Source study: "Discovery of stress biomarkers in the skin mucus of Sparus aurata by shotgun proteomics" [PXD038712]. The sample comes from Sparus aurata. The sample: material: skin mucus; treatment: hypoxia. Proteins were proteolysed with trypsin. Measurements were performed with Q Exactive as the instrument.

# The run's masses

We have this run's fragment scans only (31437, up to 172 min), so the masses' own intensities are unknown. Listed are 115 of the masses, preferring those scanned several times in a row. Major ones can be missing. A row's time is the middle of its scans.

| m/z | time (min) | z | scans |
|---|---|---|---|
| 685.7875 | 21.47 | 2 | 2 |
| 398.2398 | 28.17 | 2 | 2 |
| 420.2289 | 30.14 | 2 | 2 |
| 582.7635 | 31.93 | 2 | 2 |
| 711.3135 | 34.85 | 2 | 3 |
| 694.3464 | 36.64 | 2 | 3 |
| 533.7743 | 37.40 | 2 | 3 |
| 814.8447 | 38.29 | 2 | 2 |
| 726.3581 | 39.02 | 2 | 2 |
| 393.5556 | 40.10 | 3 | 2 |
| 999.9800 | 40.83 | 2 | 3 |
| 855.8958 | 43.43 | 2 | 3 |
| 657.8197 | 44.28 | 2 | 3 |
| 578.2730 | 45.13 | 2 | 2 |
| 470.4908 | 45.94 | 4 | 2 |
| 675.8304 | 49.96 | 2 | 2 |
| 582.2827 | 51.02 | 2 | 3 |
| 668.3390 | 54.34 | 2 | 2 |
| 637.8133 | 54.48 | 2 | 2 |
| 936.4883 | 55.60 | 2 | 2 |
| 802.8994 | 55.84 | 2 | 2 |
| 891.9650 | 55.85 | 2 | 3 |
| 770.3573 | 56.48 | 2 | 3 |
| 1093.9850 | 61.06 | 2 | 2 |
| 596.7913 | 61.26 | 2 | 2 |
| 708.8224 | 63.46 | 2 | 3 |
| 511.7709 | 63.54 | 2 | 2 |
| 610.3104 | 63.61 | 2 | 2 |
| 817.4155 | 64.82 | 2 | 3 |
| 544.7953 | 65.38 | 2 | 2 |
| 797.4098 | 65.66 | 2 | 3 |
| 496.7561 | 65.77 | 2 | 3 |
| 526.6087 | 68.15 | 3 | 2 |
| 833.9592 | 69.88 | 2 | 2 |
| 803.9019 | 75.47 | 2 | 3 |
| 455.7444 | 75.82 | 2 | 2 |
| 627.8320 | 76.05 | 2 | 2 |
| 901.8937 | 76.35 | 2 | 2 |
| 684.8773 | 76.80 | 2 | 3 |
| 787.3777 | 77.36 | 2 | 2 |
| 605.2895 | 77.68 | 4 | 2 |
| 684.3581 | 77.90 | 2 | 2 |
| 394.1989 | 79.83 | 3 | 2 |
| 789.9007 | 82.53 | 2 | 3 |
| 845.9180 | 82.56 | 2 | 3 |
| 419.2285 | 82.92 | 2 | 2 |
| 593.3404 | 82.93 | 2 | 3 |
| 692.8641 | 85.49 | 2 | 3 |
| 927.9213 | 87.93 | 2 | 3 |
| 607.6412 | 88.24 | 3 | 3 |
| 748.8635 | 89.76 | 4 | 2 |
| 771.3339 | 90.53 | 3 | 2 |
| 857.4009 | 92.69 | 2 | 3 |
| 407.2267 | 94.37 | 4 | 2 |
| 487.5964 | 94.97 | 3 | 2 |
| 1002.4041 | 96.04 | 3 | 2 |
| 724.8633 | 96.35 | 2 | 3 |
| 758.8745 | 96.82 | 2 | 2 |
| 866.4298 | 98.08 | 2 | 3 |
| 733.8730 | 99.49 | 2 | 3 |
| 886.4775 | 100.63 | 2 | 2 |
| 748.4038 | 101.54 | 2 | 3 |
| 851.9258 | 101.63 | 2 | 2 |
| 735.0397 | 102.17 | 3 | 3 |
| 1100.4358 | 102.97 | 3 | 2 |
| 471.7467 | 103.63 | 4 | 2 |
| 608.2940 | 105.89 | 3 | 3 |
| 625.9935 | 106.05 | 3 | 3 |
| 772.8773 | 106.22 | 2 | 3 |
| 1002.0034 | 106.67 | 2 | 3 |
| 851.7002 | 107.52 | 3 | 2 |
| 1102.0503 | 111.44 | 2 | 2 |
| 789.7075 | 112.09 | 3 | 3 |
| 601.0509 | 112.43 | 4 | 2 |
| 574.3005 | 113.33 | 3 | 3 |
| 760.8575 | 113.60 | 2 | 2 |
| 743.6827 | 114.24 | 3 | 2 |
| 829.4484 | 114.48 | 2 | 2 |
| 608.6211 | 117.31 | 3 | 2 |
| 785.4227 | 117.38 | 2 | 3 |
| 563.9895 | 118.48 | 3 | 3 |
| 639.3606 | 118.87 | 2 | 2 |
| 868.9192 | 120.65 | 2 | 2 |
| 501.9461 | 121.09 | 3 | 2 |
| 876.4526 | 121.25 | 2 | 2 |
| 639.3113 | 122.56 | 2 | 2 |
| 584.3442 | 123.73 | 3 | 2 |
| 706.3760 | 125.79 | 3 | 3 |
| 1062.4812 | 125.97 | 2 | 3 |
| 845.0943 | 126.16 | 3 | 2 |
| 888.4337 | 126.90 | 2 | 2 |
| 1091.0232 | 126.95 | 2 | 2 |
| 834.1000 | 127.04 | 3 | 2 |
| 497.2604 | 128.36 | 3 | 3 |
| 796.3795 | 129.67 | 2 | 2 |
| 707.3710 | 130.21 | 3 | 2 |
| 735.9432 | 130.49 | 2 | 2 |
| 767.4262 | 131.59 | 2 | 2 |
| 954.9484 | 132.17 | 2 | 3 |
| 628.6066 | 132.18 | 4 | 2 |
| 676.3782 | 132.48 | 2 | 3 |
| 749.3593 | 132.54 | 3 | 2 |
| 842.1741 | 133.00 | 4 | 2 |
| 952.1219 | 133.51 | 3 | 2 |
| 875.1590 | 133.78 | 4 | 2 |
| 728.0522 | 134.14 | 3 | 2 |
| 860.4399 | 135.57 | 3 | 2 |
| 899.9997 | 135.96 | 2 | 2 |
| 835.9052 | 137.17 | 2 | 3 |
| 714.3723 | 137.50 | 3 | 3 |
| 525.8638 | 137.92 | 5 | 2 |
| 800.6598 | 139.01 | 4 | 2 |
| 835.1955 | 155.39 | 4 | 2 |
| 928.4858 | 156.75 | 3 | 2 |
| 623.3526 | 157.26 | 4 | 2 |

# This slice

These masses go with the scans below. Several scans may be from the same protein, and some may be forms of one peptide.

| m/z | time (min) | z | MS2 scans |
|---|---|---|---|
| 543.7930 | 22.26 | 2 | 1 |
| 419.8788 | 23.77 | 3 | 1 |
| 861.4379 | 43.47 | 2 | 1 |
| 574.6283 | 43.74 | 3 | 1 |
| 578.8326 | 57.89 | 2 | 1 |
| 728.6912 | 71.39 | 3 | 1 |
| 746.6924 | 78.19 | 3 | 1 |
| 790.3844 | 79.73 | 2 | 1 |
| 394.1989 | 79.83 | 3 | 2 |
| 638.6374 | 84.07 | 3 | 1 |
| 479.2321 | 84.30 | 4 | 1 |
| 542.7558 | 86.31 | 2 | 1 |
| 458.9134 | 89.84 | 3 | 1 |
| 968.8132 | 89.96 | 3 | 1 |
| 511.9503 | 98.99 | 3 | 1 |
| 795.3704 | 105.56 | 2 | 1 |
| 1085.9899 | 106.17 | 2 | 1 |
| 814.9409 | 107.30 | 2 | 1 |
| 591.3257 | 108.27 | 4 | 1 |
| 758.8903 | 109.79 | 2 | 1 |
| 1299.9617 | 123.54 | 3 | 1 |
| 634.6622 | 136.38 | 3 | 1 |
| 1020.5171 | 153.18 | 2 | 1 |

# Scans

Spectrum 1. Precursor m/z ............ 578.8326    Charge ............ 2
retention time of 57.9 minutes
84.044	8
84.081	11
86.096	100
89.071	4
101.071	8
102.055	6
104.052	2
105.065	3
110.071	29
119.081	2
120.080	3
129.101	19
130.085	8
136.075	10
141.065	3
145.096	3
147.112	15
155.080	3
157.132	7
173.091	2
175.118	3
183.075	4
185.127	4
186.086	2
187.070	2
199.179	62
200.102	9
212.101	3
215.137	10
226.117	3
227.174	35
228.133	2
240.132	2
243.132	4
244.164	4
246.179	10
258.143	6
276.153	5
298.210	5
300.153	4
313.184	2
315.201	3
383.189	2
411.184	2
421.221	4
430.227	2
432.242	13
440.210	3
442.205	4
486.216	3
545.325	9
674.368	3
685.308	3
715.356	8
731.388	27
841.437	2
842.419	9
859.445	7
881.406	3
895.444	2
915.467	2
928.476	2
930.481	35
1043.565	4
Labelled peaks: 147.112 y(1) +K; 246.179 y(2) +V; 432.242 y(4) +GE; 545.325 y(5) +I; 674.368 y(6) +E; 731.388 y(7) +G; 859.445 y(8) +Q; 430.227 y(8)++; 930.481 y(9) +A; 1043.565 y(10) +L; 227.174 b(2) +LL; 298.210 b(3) +A; 129.101 y(1)-H2O; 130.085 y(1)-NH3; 841.437 y(8)-H2O; 842.419 y(8)-NH3; 421.221 y(8)-H2O++; 199.179 a(2); 157.132 int(LA-CO); 185.127 int(LA); 186.086 int(QG); 187.070 int(GE); 200.102 int(AQ); 215.137 int(EI-CO); 243.132 int(EI); 300.153 int(GEI); 313.184 int(LAQ); 84.044 E-H2O immonium; 84.081 K-NH3 immonium; 86.096 L/I immonium; 101.071 Q immonium; 102.055 E immonium
Best hit: LLAQGEIGEVK (confidence 0.99)
Protein: Trans-1,2-dihydrobenzene-1,2-diol dehydrogenase (LOC115580858, A0A671VNL1)

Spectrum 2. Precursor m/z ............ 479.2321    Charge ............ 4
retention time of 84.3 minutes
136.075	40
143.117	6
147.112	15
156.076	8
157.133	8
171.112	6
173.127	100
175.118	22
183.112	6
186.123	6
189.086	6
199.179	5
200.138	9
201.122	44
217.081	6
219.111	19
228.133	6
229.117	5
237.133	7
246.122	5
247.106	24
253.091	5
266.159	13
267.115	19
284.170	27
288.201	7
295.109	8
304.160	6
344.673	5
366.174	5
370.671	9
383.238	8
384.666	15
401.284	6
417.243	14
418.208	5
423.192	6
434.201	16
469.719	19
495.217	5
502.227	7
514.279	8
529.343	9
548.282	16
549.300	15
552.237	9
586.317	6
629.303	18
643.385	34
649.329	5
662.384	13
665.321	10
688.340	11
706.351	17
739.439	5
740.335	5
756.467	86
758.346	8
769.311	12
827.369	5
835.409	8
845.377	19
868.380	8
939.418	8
Labelled peaks: 147.112 y(1) +K; 284.170 y(2) +H; 383.238 y(3) +V; 514.279 y(4) +M; 629.303 y(5) +D; 758.346 y(6) +E; 845.377 y(7) +S; 423.192 y(7)++; 266.159 y(2)-H2O; 740.335 y(6)-H2O; 370.671 y(6)-H2O++; 827.369 y(7)-H2O; 502.227 b(4)-H2O; 769.311 b(6)-NH3; 384.666 b(6)-H2O++; 868.380 b(7)-NH3; 434.201 b(7)-H2O++; 939.418 b(8)-NH3; 469.719 b(8)-H2O++; 366.174 int(LDH); 495.217 int(LDHE); 136.075 Y immonium
Best hit: QYLDHEVALSEDMVHK (confidence 0.90)
Protein: Reticulon (rtn4a, A0A671YGD4)

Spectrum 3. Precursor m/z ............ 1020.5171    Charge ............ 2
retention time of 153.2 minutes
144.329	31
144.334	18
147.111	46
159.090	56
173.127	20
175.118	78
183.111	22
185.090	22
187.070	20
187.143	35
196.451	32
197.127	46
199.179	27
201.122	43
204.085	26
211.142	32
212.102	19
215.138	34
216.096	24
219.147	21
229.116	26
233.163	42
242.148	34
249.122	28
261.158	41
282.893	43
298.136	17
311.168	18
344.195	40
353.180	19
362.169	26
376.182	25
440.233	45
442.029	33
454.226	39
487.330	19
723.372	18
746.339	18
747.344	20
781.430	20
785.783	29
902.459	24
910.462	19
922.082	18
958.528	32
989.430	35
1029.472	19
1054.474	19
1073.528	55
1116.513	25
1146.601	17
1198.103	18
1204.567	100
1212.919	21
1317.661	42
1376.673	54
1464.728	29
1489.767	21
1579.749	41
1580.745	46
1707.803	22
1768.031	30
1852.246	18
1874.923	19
Labelled peaks: 175.118 y(1) +R; 440.233 y(3) +QH; 781.430 y(6) +LLD; 910.462 y(7) +E; 1073.528 y(8) +Y; 1204.567 y(9) +M; 1317.661 y(10) +I; 1464.728 y(11) +F; 1579.749 y(12) +D; 215.138 b(2) +IT; 723.372 b(6); 197.127 b(2)-H2O; 344.195 b(3)-H2O; 187.143 a(2); 362.169 int(FVD); 376.182 int(DFI); 1580.745 y(12) M+1
Best hit: ITFVDFIMYELLDQHR (confidence 0.99)
Protein: glutathione transferase (GSTM3, A0A671TME4)

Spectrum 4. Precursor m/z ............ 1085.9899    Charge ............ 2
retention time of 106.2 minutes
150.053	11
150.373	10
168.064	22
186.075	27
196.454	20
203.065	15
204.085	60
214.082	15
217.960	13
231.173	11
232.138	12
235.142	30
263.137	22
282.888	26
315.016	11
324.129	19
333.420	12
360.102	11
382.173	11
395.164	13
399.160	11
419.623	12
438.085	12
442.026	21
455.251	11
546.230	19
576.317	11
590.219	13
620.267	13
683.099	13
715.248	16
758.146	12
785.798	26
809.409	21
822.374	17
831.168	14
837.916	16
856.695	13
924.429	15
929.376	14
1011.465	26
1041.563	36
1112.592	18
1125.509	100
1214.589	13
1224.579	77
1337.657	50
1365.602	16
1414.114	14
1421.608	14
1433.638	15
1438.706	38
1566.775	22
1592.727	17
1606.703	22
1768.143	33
Labelled peaks: 809.409 y(7); 924.429 y(8) +D; 1011.465 y(9) +S; 1125.509 y(10) +N; 1224.579 y(11) +V; 1337.657 y(12) +L; 1438.706 y(13) +T; 1566.775 y(14) +Q; 203.065 b(2) +SD; 715.248 b(7)-H2O; 929.376 b(9)-H2O; 360.102 int(DED)
Best hit: SDEDGTQTLVNSDEFSGLTR (confidence 0.90)
Protein: leucine--tRNA ligase (LARS2, A0A671WA09)

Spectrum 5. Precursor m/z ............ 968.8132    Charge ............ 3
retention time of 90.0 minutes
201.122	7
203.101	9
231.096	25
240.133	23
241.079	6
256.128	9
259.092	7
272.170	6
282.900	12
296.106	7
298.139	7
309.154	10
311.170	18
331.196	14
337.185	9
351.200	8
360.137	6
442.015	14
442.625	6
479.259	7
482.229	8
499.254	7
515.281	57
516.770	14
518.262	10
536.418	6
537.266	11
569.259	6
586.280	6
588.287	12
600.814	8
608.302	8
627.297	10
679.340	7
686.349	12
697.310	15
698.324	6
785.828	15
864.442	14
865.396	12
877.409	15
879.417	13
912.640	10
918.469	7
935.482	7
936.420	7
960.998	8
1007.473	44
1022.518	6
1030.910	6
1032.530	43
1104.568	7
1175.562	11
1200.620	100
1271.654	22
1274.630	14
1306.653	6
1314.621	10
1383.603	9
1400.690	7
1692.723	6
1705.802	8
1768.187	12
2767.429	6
Labelled peaks: 331.196 y(3) +PSK; 515.281 y(5) +PS; 864.442 y(8) +SYV; 935.482 y(9) +A; 1032.530 y(10) +P; 516.770 y(10)++; 1200.620 y(12) +PA; 600.814 y(12)++; 1271.654 y(13) +A; 1400.690 y(14) +E; 240.133 b(3) +AAP; 311.170 b(4) +A; 479.259 b(6) +PA; 608.302 b(7) +E; 679.340 b(8) +A; 879.417 b(10) +AE; 1007.473 b(11) +Q; 1175.562 b(13) +PA; 1274.630 b(14) +V; 201.122 int(VT); 203.101 int(TE-CO); 231.096 int(TE); 241.079 int(EE-H2O); 256.128 int(PAS); 259.092 int(EE); 298.139 int(PAE); 337.185 int(APAP); 360.137 int(TEE); 518.262 int(PASYV); 537.266 int(PAPAEA); 627.297 int(PAVTEE)
Best hit: AAPAPAEAAEQPAVTEEAPAPASYVPSPSK (confidence 0.99)
Protein: Reticulon (rtn4a, A0A671YGD4)

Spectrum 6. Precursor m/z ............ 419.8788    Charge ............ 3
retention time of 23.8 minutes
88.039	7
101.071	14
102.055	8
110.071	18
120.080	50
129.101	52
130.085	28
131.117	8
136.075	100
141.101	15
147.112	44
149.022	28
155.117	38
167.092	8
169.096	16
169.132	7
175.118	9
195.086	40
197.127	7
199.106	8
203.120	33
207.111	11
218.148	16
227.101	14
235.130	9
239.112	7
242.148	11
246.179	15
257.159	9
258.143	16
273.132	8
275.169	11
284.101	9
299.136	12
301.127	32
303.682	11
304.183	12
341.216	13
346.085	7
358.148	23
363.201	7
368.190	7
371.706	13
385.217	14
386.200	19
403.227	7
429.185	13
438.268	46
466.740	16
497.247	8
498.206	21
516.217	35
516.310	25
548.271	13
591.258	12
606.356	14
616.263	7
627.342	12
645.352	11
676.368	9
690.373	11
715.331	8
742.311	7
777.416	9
Labelled peaks: 147.112 y(1) +K; 275.169 y(2) +Q; 403.227 y(3) +Q; 516.310 y(4) +I; 645.352 y(5) +E; 371.706 y(6)++ +P; 195.086 b(2) +GH; 358.148 b(3) +Y; 429.185 b(4) +A; 516.217 b(5) +S; 742.311 b(7) +PE; 129.101 y(1)-H2O; 130.085 y(1)-NH3; 257.159 y(2)-H2O; 258.143 y(2)-NH3; 385.217 y(3)-H2O; 386.200 y(3)-NH3; 627.342 y(5)-H2O; 498.206 b(5)-H2O; 167.092 a(2); 199.106 int(PE-CO); 227.101 int(PE); 242.148 int(IQ); 273.132 int(HY-CO); 301.127 int(HY); 101.071 Q immonium; 102.055 E immonium; 110.071 H immonium; 136.075 Y immonium
Best hit: GHYASPEIQQK (confidence 0.99)
Protein: Spectrin alpha chain, non-erythrocytic 1 (SPTAN1, A0A671Y1M2)

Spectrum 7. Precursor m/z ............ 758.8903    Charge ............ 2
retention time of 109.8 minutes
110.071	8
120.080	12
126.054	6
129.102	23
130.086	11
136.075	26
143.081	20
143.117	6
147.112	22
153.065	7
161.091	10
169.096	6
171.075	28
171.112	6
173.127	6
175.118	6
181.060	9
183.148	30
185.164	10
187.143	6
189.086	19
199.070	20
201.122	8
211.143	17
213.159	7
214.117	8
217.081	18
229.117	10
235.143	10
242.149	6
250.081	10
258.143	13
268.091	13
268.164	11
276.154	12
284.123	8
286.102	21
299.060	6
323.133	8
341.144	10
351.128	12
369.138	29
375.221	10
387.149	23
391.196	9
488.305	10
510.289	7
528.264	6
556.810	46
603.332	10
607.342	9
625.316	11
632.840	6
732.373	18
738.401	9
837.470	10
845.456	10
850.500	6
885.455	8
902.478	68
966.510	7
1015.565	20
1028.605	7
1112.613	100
Labelled peaks: 147.112 y(1) +K; 276.154 y(2) +E; 375.221 y(3) +V; 488.305 y(4) +L; 603.332 y(5) +D; 732.373 y(6) +E; 845.456 y(7) +L; 902.478 y(8) +G; 1015.565 y(9) +L; 1112.613 y(10) +P; 556.810 y(10)++; 217.081 b(2) +ES; 129.102 y(1)-H2O; 130.086 y(1)-NH3; 258.143 y(2)-H2O; 885.455 y(8)-NH3; 199.070 b(2)-H2O; 286.102 b(3)-H2O; 387.149 b(4)-H2O; 189.086 a(2); 143.117 int(LG-CO); 171.112 int(LG); 183.148 int(PL-CO); 185.164 int(LV-CO); 201.122 int(DL-CO); 211.143 int(PL); 213.159 int(LV); 229.117 int(DL); 268.164 int(PLG); 510.289 int(PLGLE); 625.316 int(PLGLED)
Best hit: ESSTPLGLEDLVEK (confidence 0.99)
Protein: Protein transport protein Sec31A (SEC31B, A0A671XY19)

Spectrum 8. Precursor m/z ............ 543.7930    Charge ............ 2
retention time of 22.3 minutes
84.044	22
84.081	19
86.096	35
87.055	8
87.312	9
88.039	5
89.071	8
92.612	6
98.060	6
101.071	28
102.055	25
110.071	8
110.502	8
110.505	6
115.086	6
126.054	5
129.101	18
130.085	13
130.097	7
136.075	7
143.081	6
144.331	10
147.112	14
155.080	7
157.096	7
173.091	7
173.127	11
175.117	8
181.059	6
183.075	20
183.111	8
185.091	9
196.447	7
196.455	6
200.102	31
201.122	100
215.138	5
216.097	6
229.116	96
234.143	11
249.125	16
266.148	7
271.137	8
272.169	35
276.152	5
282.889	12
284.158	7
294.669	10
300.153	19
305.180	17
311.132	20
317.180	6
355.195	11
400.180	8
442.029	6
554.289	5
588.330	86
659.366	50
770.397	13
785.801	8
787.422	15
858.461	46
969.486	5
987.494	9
Labelled peaks: 147.112 y(1) +K; 234.143 y(2) +S; 305.180 y(3) +A; 588.330 y(6) +PSV; 294.669 y(6)++; 659.366 y(7) +A; 787.422 y(8) +Q; 858.461 y(9) +A; 987.494 y(10) +E; 229.116 b(2) +VE; 300.153 b(3) +A; 129.101 y(1)-H2O; 130.085 y(1)-NH3; 770.397 y(8)-NH3; 969.486 y(10)-H2O; 201.122 a(2); 157.096 int(PS-CO); 185.091 int(PS); 200.102 int(AQ); 266.148 int(PSV-H2O); 271.137 int(AQA); 284.158 int(PSV); 355.195 int(APSV); 400.180 int(EAQA); 84.044 E-H2O immonium; 84.081 K-NH3 immonium; 101.071 Q immonium; 102.055 E immonium
Best hit: VEAQAPSVASK (confidence 0.99)
Protein: Poly [ADP-ribose] polymerase (PARP1, A0A671XE96)

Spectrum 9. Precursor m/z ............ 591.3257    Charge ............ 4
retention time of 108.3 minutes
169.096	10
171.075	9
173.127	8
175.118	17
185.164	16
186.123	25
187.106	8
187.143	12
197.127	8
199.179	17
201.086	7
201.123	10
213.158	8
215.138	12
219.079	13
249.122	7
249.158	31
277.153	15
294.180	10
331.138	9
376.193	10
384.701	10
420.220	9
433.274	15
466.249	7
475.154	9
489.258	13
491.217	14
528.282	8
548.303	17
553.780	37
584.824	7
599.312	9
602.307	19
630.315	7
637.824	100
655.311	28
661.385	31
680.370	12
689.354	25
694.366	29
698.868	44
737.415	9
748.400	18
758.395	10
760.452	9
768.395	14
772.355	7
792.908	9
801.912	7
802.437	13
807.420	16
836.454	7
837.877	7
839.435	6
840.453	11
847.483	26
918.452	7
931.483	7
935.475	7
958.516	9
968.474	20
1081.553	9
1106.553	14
Labelled peaks: 433.274 y(4); 548.303 y(5) +D; 661.385 y(6) +L; 760.452 y(7) +V; 847.483 y(8) +S; 599.312 b(5); 840.453 b(8) +LGA; 489.258 b(9)++ +H; 1106.553 b(10) +E; 553.780 b(10)++; 602.307 b(11)++ +P; 637.824 b(12)++ +A; 694.366 b(13)++ +I; 758.395 b(14)++ +Q; 801.912 b(15)++ +S; 958.516 y(9)-NH3; 792.908 b(15)-H2O++
Best hit: RLEAELGAHEPAIQSVLDTGKK (confidence 0.99)
Protein: Spectrin alpha chain, non-erythrocytic 1 (SPTAN1, A0A671Y1M2)

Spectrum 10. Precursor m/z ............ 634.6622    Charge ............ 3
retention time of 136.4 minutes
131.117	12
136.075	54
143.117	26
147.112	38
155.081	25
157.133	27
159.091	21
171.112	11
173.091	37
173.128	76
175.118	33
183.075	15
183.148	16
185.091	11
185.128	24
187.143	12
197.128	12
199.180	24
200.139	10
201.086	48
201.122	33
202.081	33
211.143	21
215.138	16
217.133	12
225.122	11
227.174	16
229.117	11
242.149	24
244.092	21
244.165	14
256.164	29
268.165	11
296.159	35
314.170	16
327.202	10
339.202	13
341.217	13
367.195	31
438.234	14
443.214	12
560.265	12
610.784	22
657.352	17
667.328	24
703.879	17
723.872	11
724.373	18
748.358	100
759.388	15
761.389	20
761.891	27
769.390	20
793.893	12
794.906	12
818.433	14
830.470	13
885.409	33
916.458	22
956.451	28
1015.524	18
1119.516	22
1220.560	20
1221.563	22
Labelled peaks: 175.118 y(1) +R; 748.358 y(6); 443.214 y(7)++ +H; 956.451 y(8) +A; 1119.516 y(9) +Y; 560.265 y(9)++; 1220.560 y(10) +T; 610.784 y(10)++; 667.328 y(11)++ +L; 723.872 y(12)++ +L; 759.388 y(13)++ +A; 794.906 y(14)++ +A; 201.086 b(2) +EA; 314.170 b(3) +L; 183.075 b(2)-H2O; 296.159 b(3)-H2O; 367.195 b(4)-H2O; 438.234 b(5)-H2O; 173.091 a(2); 157.133 int(AL-CO); 185.128 int(AL); 187.143 int(LT-CO); 197.128 int(LT-H2O); 199.180 int(LL-CO); 215.138 int(LT); 227.174 int(LL); 256.164 int(ALA); 327.202 int(ALAA); 136.075 Y immonium; 724.373 y(12)++ M+1; 1221.563 y(10) M+1
Best hit: EALAALLTYAHPEEFAR (confidence 0.99)
Protein: Protein transport protein Sec31A (SEC31B, A0A671XY19)

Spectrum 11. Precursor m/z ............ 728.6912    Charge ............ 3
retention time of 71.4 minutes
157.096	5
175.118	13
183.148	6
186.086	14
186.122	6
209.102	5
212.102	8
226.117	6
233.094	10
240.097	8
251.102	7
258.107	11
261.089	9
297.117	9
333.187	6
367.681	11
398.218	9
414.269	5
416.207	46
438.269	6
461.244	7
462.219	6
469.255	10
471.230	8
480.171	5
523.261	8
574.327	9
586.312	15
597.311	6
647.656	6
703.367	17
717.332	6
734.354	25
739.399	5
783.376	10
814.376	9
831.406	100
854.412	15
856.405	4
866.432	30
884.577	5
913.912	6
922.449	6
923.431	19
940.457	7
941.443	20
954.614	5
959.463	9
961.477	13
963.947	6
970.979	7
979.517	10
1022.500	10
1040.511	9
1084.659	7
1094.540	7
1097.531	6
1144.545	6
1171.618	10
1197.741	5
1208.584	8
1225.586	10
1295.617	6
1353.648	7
Labelled peaks: 175.118 y(1) +R; 523.261 y(4) +SFN; 734.354 y(6) +PN; 367.681 y(6)++; 831.406 y(7) +P; 416.207 y(7)++; 959.463 y(8) +Q; 1144.545 y(10) +GQ; 398.218 b(3) +LFH; 469.255 b(4) +A; 597.311 b(5) +Q; 783.376 b(7) +GE; 854.412 b(8) +A; 941.443 b(9) +S; 1040.511 b(10) +V; 1097.531 b(11) +G; 1225.586 b(12) +Q; 1353.648 b(13) +Q; 717.332 y(6)-NH3; 814.376 y(7)-NH3; 923.431 b(9)-H2O; 462.219 b(9)-H2O++; 1022.500 b(10)-H2O; 157.096 int(VG); 186.086 int(QG); 209.102 int(HA); 212.102 int(PN); 226.117 int(QP); 240.097 int(GEA-H2O); 258.107 int(GEA)
Best hit: LFHAQGEASVGQQPPNSFNR (confidence 0.99)
Protein: Protein transport protein Sec31A (SEC31B, A0A671XY19)

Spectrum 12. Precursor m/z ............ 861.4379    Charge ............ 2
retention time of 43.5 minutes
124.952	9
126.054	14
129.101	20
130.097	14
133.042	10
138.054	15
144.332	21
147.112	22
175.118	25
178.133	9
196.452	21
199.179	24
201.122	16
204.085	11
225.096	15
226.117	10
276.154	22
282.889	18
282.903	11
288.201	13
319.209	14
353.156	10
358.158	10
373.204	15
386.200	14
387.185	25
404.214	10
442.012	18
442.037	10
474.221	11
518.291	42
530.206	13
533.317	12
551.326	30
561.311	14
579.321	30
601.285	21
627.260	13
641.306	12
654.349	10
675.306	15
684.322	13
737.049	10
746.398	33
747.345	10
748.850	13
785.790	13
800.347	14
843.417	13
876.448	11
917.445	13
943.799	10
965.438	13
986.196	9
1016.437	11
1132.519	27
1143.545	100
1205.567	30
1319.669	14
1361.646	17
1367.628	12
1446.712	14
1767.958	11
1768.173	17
Labelled peaks: 147.112 y(1) +K; 276.154 y(2) +E; 404.214 y(3) +Q; 747.345 y(6) +DDI; 917.445 y(8) +AV; 1143.545 y(10) +PE; 1367.628 y(12) +SH; 684.322 y(12)++; 579.321 b(5); 876.448 b(8) +PEA; 1205.567 b(11) +VDD; 1446.712 b(13) +IQ; 129.101 y(1)-H2O; 386.200 y(3)-H2O; 387.185 y(3)-NH3; 675.306 y(12)-H2O++; 561.311 b(5)-H2O; 199.179 a(2); 551.326 a(5); 353.156 int(QSH); 627.260 int(PEAVDD)
Best hit: LIQSHPEAVDDIQEK (confidence 0.99)
Protein: Spectrin alpha chain, non-erythrocytic 1 (SPTAN1, A0A671Y1M2)

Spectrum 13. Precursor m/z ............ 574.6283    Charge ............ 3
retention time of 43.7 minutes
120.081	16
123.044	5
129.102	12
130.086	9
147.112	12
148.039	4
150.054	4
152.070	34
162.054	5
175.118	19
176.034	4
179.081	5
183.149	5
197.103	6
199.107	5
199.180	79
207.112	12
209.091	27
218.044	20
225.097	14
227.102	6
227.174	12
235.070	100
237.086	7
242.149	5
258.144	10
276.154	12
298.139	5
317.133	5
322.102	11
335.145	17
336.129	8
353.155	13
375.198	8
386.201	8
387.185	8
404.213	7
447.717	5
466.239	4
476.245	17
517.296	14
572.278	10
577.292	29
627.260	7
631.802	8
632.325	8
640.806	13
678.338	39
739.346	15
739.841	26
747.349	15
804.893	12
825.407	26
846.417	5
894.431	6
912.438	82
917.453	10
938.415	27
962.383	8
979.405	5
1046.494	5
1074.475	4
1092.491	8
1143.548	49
Same neutral mass as scan 12, at another charge and at about the same time. Shared peaks include that scan's y(1), y(2), y(3), y(6), y(8) and y(10).
Labelled peaks: 147.112 y(1) +K; 276.154 y(2) +E; 404.213 y(3) +Q; 517.296 y(4) +I; 632.325 y(5) +D; 747.349 y(6) +D; 846.417 y(7) +V; 917.453 y(8) +A; 1046.494 y(9) +E; 1143.548 y(10) +P; 572.278 y(10)++; 640.806 y(11)++ +H; 804.893 y(14)++ +IQS; 227.174 b(2) +LI; 129.102 y(1)-H2O; 130.086 y(1)-NH3; 258.144 y(2)-H2O; 386.201 y(3)-H2O; 387.185 y(3)-NH3; 631.802 y(11)-H2O++; 739.346 y(13)-H2O++; 739.841 y(13)-NH3++; 199.180 a(2); 298.139 int(PEA); 335.145 int(QSH-H2O); 353.155 int(QSH); 466.239 int(IQSH); 627.260 int(PEAVDD)
Best hit: LIQSHPEAVDDIQEK (confidence 0.99)
Protein: Spectrin alpha chain, non-erythrocytic 1 (SPTAN1, A0A671Y1M2)

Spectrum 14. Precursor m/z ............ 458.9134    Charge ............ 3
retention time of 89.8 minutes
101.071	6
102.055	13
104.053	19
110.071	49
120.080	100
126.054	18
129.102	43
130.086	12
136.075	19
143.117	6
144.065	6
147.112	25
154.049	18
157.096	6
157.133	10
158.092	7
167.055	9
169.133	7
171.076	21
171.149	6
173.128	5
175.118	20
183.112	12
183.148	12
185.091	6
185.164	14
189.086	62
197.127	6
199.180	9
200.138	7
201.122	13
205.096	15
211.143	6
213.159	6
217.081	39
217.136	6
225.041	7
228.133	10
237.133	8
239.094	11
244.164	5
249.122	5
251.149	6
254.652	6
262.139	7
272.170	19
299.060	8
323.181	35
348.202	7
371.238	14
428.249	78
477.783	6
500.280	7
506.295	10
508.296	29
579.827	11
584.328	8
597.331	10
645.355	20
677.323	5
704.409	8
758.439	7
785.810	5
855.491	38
Labelled peaks: 175.118 y(1) +R; 272.170 y(2) +P; 371.238 y(3) +V; 508.296 y(4) +H; 254.652 y(4)++; 645.355 y(5) +H; 323.181 y(5)++; 758.439 y(6) +L; 855.491 y(7) +P; 428.249 y(7)++; 477.783 y(8)++ +V; 506.295 y(9)++ +G; 579.827 y(10)++ +F; 217.081 b(2) +SE; 158.092 y(1)-NH3; 189.086 a(2); 129.102 int(GV-CO); 157.096 int(GV); 169.133 int(VP-CO); 183.148 int(PL-CO); 197.127 int(VP); 205.096 int(FG); 211.143 int(PL); 237.133 int(HV); 251.149 int(LH); 348.202 int(PLH); 584.328 int(PLHHV); 102.055 E immonium; 110.071 H immonium; 120.080 F immonium
Best hit: SEFGVPLHHVPR (confidence 0.99)
Protein: Trans-1,2-dihydrobenzene-1,2-diol dehydrogenase (LOC115580858, A0A671VNL1)

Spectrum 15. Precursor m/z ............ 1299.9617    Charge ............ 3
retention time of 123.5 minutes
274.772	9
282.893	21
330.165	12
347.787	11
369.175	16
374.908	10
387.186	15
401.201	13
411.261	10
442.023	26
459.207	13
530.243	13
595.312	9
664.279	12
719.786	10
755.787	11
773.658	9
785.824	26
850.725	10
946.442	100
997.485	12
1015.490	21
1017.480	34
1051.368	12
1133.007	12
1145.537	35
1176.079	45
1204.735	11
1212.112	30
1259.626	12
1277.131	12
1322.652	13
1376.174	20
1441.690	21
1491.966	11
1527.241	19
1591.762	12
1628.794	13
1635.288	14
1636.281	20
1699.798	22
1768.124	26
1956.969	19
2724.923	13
Labelled peaks: 664.279 y(6); 946.442 y(9) +PGK; 1017.480 y(10) +A; 1145.537 y(12) +GA; 1628.794 y(16); 1956.969 y(19) +AQQ[+0.9840]; 1212.112 y(24)++; 1527.241 y(30)++; 1591.762 y(31)++ +E; 1635.288 y(32)++ +S; 1699.798 y(33)++ +E; 387.186 b(4); 1015.490 b(10); 369.175 b(4)-H2O; 997.485 b(10)-H2O; 330.165 int(SEL); 401.201 int(ASEL); 459.207 int(SELE)
Best hit: VASELESEGLMAEEAPAVQAQQ[+0.9840]QELLGAAPGKDEADSK (confidence 0.20) / VASELESEGLMAEEAPAVQAQQQELLGAAPGKDEADSK with an M+1 precursor (confidence 0.20) / VASELESEGLMAEEAPAVQAQ[+0.9840]QQELLGAAPGKDEADSK (confidence 0.20) / VASELESEGLMAEEAPAVQAQQQ[+0.9840]ELLGAAPGKDEADSK (confidence 0.10)
Protein: Spectrin alpha chain, non-erythrocytic 1 (SPTAN1, A0A671Y1M2), if the peptide is right

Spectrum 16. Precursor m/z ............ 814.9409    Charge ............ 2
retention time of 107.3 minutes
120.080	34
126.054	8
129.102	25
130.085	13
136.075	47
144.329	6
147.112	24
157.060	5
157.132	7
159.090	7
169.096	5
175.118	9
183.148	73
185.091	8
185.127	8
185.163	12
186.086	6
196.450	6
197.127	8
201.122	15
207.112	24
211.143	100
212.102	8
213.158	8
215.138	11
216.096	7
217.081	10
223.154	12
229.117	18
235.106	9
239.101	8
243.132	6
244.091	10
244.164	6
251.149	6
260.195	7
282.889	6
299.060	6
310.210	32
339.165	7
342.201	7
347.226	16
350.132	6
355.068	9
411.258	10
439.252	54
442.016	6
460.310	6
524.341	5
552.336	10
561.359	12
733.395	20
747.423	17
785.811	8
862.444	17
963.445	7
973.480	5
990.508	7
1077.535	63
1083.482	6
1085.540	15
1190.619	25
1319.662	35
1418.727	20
Labelled peaks: no ion series assigned
Best hit: unassigned

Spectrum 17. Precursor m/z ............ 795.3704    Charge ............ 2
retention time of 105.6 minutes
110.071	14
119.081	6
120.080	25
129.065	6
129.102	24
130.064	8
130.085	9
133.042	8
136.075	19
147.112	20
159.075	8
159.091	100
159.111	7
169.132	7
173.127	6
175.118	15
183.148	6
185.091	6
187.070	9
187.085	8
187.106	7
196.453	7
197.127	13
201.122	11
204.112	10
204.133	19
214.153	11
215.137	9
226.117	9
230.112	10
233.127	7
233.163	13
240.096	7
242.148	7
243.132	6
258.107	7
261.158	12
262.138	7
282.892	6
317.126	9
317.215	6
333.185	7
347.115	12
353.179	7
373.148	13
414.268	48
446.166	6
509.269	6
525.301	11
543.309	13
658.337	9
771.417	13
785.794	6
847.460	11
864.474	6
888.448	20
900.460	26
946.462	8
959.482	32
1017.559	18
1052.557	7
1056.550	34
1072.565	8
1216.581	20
Labelled peaks: no ion series assigned
Best hit: unidentified

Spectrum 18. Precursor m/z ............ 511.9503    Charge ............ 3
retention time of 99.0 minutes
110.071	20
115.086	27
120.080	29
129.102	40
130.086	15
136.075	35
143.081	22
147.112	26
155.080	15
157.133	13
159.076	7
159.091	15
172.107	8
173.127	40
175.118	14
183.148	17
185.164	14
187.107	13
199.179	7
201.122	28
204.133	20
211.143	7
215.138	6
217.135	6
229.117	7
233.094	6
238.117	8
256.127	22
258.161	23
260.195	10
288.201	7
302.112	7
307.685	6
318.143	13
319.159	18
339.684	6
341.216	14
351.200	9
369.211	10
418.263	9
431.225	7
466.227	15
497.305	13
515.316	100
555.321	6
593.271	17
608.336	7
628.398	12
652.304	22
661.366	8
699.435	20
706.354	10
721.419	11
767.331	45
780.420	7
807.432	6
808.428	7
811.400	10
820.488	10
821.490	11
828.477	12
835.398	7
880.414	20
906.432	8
Labelled peaks: 147.112 y(1) +K; 260.195 y(2) +L; 418.263 y(4) +GT; 515.316 y(5) +P; 258.161 y(5)++; 628.398 y(6) +L; 699.435 y(7) +A; 828.477 y(8) +E; 593.271 b(5); 706.354 b(6) +L; 835.398 b(7) +E; 906.432 b(8) +A; 129.102 y(1)-H2O; 130.086 y(1)-NH3; 201.122 y(4)-NH3++; 497.305 y(5)-H2O; 341.216 y(7)-H2O++; 238.117 int(PGT-H2O); 256.127 int(PGT); 318.143 int(PGY); 369.211 int(LPGT); 431.225 int(PGYL); 136.075 Y immonium
Best hit: M[+15.9949]KPGYLEALPGTLK (confidence 0.98)
Protein: glutathione transferase (GSTM3, A0A671TME4)

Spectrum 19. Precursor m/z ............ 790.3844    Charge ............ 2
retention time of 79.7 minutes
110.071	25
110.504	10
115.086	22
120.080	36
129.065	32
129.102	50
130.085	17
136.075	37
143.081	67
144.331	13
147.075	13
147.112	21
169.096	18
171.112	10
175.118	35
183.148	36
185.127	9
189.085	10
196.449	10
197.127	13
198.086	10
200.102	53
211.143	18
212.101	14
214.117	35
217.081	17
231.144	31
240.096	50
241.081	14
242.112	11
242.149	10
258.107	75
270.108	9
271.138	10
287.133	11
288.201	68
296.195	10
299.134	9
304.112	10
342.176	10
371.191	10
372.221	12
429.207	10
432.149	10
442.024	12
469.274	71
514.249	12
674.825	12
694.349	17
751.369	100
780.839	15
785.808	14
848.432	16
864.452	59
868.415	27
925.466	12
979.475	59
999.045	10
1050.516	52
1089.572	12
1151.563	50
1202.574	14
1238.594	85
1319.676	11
Labelled peaks: 175.118 y(1) +R; 288.201 y(2) +L; 694.349 y(6); 751.369 y(7) +G; 864.452 y(8) +I; 979.475 y(9) +D; 1050.516 y(10) +A; 1151.563 y(11) +T; 1238.594 y(12) +S; 143.081 b(2) +AA; 214.117 b(3) +A; 342.176 b(4) +Q; 429.207 b(5) +S; 674.825 y(13)-H2O++; 868.415 b(10)-H2O; 115.086 a(2); 171.112 int(IG); 189.085 int(ST); 200.102 int(AQ); 271.138 int(AAQ); 287.133 int(AQS); 120.080 F immonium
Best hit: AAAQSTADIGGFSDLR (confidence 0.90)
Protein: Poly [ADP-ribose] polymerase (PARP1, A0A671XE96)

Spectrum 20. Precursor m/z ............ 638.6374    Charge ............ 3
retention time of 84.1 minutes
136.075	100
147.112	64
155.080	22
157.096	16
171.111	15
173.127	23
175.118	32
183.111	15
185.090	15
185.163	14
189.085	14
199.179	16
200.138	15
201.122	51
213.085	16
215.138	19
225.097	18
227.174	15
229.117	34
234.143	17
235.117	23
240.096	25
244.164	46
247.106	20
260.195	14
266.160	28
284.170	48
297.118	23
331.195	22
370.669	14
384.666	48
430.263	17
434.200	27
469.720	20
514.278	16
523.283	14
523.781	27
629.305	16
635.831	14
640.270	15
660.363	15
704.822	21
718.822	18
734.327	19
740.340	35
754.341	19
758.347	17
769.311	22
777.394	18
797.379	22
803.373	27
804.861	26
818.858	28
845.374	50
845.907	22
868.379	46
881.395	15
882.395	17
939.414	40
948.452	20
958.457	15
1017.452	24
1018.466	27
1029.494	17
Same neutral mass as scan 2, in a different charge state and at about the same time. Recurring here: scan 2's y(1), y(2), y(4), y(5), y(6) and y(7).
Labelled peaks: 147.112 y(1) +K; 284.170 y(2) +H; 514.278 y(4) +MV; 629.305 y(5) +D; 758.347 y(6) +E; 845.374 y(7) +S; 958.457 y(8) +L; 1029.494 y(9) +A; 266.160 y(2)-H2O; 740.340 y(6)-H2O; 370.669 y(6)-H2O++; 803.373 y(14)-NH3++; 640.270 b(5)-NH3; 769.311 b(6)-NH3; 384.666 b(6)-H2O++; 868.379 b(7)-NH3; 434.200 b(7)-H2O++; 939.414 b(8)-NH3; 469.720 b(8)-H2O++; 171.111 int(VA); 173.127 int(LS-CO); 183.111 int(LS-H2O); 201.122 int(LS); 229.117 int(LD); 136.075 Y immonium
Best hit: QYLDHEVALSEDMVHK (confidence 0.99)
Protein: Reticulon (rtn4a, A0A671YGD4)

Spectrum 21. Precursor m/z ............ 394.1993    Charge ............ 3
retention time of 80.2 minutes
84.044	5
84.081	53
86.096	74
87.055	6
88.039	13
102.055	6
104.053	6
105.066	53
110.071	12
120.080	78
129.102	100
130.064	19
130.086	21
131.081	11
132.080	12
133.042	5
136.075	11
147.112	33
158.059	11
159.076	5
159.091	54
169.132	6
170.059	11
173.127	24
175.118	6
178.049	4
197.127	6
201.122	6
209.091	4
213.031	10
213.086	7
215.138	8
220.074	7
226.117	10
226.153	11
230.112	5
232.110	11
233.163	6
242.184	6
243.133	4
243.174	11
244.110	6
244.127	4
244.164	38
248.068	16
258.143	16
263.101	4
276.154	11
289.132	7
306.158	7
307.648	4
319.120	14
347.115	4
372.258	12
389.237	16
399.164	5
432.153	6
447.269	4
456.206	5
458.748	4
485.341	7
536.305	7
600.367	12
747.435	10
Labelled peaks: 147.112 y(1) +K; 244.164 y(2) +P; 372.258 y(3) +K; 485.341 y(4) +I; 243.174 y(4)++; 600.367 y(5) +D; 747.435 y(6) +F; 248.068 b(2) +SC[+57.0215]; 129.102 y(1)-H2O; 130.086 y(1)-NH3; 226.153 y(2)-H2O; 458.748 y(7)-NH3++; 220.074 a(2); 84.081 K-NH3 immonium; 86.096 L/I immonium; 88.039 D immonium; 120.080 F immonium; 133.042 C(cam) immonium; 159.091 W immonium
Best hit: SC[+57.0215]WFDIKPK (confidence 0.99)
Protein: glutathione transferase (GSTM3, A0A671TME4)

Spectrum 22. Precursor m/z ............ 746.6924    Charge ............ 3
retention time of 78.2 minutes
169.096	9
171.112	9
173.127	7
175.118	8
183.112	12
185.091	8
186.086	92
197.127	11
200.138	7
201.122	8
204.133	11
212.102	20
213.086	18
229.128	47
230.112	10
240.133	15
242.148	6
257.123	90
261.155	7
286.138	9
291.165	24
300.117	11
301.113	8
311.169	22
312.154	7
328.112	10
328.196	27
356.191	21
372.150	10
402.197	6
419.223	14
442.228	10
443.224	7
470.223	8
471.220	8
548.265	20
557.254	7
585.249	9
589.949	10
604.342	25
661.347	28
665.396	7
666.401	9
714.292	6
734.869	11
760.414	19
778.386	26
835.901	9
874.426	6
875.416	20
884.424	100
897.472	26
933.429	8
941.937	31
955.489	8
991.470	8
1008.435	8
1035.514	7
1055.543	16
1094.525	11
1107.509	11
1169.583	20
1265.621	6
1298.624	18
Labelled peaks: 204.133 y(2) +GK; 291.165 y(3) +S; 419.223 y(4) +Q; 548.265 y(5) +E; 661.347 y(6) +L; 760.414 y(7) +V; 897.472 y(8) +H; 1055.543 y(10) +SA; 1169.583 y(11) +N; 1298.624 y(12) +E; 734.869 y(14)++ +GL; 778.386 y(15)++ +S; 835.901 y(16)++ +D; 884.424 y(17)++ +P; 941.937 y(18)++ +D; 991.470 y(19)++ +V; 186.086 b(3) +GGA; 257.123 b(4) +A; 356.191 b(5) +V; 471.220 b(6) +D; 402.197 y(4)-NH3; 875.416 y(17)-H2O++; 933.429 y(18)-NH3++; 229.128 a(4); 328.196 a(5); 443.224 a(6); 171.112 int(AV); 185.091 int(DP-CO); 213.086 int(DP); 242.148 int(AAV); 286.138 int(AVD); 300.117 int(PDS); 312.154 int(VDP); 328.112 int(DPD); 470.223 int(PDSGL)
Best hit: GGAAVDPDSGLENSAHVLEQSGK (confidence 0.99)
Protein: Poly [ADP-ribose] polymerase (PARP1, A0A671XE96)

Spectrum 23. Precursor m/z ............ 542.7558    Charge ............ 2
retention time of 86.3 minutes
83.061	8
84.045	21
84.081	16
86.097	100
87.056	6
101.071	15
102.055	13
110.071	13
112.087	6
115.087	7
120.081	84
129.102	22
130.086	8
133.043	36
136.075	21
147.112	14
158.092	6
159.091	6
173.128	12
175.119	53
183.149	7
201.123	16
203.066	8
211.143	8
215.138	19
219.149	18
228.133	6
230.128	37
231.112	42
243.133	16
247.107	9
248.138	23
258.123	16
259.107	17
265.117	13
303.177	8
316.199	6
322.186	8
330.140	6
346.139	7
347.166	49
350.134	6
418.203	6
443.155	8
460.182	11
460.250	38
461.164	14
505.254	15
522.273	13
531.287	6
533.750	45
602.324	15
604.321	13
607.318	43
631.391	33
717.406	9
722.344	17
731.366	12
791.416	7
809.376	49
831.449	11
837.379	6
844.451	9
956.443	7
Labelled peaks: 175.119 y(1) +R; 347.166 y(3) +GD; 460.250 y(4) +L; 607.318 y(5) +F; 722.344 y(6) +D; 809.376 y(7) +S; 956.443 y(8) +F; 158.092 y(1)-NH3; 330.140 y(3)-NH3; 258.123 b(2)-H2O; 259.107 b(2)-NH3; 346.139 b(3)-NH3; 460.182 b(4)-H2O; 461.164 b(4)-NH3; 101.071 a(1); 248.138 a(2); 533.750 precursor-H2O++; 203.066 int(SD); 350.134 int(FSD); 84.045 Q-NH3 immonium; 86.097 L/I immonium; 112.087 R-NH3 immonium; 120.081 F immonium
Best hit: QFSDFLGDR (confidence 0.99)
Protein: glutathione transferase (GSTM3, A0A671TME4)

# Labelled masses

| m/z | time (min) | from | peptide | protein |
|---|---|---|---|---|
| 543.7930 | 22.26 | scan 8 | VEAQAPSVASK | PARP1 |
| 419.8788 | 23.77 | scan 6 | GHYASPEIQQK | SPTAN1 |
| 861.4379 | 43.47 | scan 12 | LIQSHPEAVDDIQEK | SPTAN1 |
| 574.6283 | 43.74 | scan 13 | LIQSHPEAVDDIQEK | SPTAN1 |
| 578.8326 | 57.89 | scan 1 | LLAQGEIGEVK | Trans-1,2-dihydrobenzene-1,2-diol dehydrogenase (A0A671VNL1) |
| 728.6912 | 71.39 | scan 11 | LFHAQGEASVGQQPPNSFNR | SEC31B |
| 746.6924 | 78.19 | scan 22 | GGAAVDPDSGLENSAHVLEQSGK | PARP1 |
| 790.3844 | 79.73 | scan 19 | AAAQSTADIGGFSDLR | PARP1 |
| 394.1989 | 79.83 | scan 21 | SC[+57.0215]WFDIKPK | GSTM3 |
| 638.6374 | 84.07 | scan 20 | QYLDHEVALSEDMVHK | rtn4a |
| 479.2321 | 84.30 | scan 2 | QYLDHEVALSEDMVHK | rtn4a |
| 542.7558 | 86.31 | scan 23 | QFSDFLGDR | GSTM3 |
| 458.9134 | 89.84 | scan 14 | SEFGVPLHHVPR | Trans-1,2-dihydrobenzene-1,2-diol dehydrogenase (A0A671VNL1) |
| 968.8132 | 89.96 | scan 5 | AAPAPAEAAEQPAVTEEAPAPASYVPSPSK | rtn4a |
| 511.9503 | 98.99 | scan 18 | M[+15.9949]KPGYLEALPGTLK | GSTM3 |
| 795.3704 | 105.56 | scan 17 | unlabelled | - |
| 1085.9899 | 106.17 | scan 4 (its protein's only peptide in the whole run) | SDEDGTQTLVNSDEFSGLTR | LARS2 (rests on one peptide) |
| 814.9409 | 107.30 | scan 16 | unlabelled | - |
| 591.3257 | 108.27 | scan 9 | RLEAELGAHEPAIQSVLDTGKK | SPTAN1 |
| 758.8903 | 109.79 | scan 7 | ESSTPLGLEDLVEK | SEC31B |
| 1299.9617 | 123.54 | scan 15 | VASELESEGLMAEEAPAVQAQQ[+0.9840]QELLGAAPGKDEADSK (only a guess) | SPTAN1, if the peptide is right |
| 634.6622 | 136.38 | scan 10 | EALAALLTYAHPEEFAR | SEC31B |
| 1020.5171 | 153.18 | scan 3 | ITFVDFIMYELLDQHR | GSTM3 |

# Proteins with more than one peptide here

- Scans 1 and 14: 2 peptides of Trans-1,2-dihydrobenzene-1,2-diol dehydrogenase (LOC115580858, A0A671VNL1). These scans cover residues 176-186 and 190-201 of its 372 residues.
- Scans 2, 5 and 20: 2 peptides of Reticulon (rtn4a, A0A671YGD4). These scans cover residues 167-196 and 903-918 of its 1020 residues.
- Scans 3, 18, 21 and 23: 4 peptides of glutathione transferase (GSTM3, A0A671TME4). These scans cover residues 44-52, 122-144 and 152-167 of its 219 residues.
- Scans 6, 9, 12 and 13: 3 peptides of Spectrin alpha chain, non-erythrocytic 1 (SPTAN1, A0A671Y1M2). These scans cover residues 1282-1296, 1392-1402 and 1796-1817 of its 2481 residues. Scan 15 may belong here too.
- Scans 7, 10 and 11: 3 peptides of Protein transport protein Sec31A (SEC31B, A0A671XY19). These scans cover residues 653-669, 712-725 and 788-807 of its 1206 residues.
- Scans 8, 19 and 22: 3 peptides of Poly [ADP-ribose] polymerase (PARP1, A0A671XE96). These scans cover residues 62-77, 489-499 and 529-551 of its 1014 residues.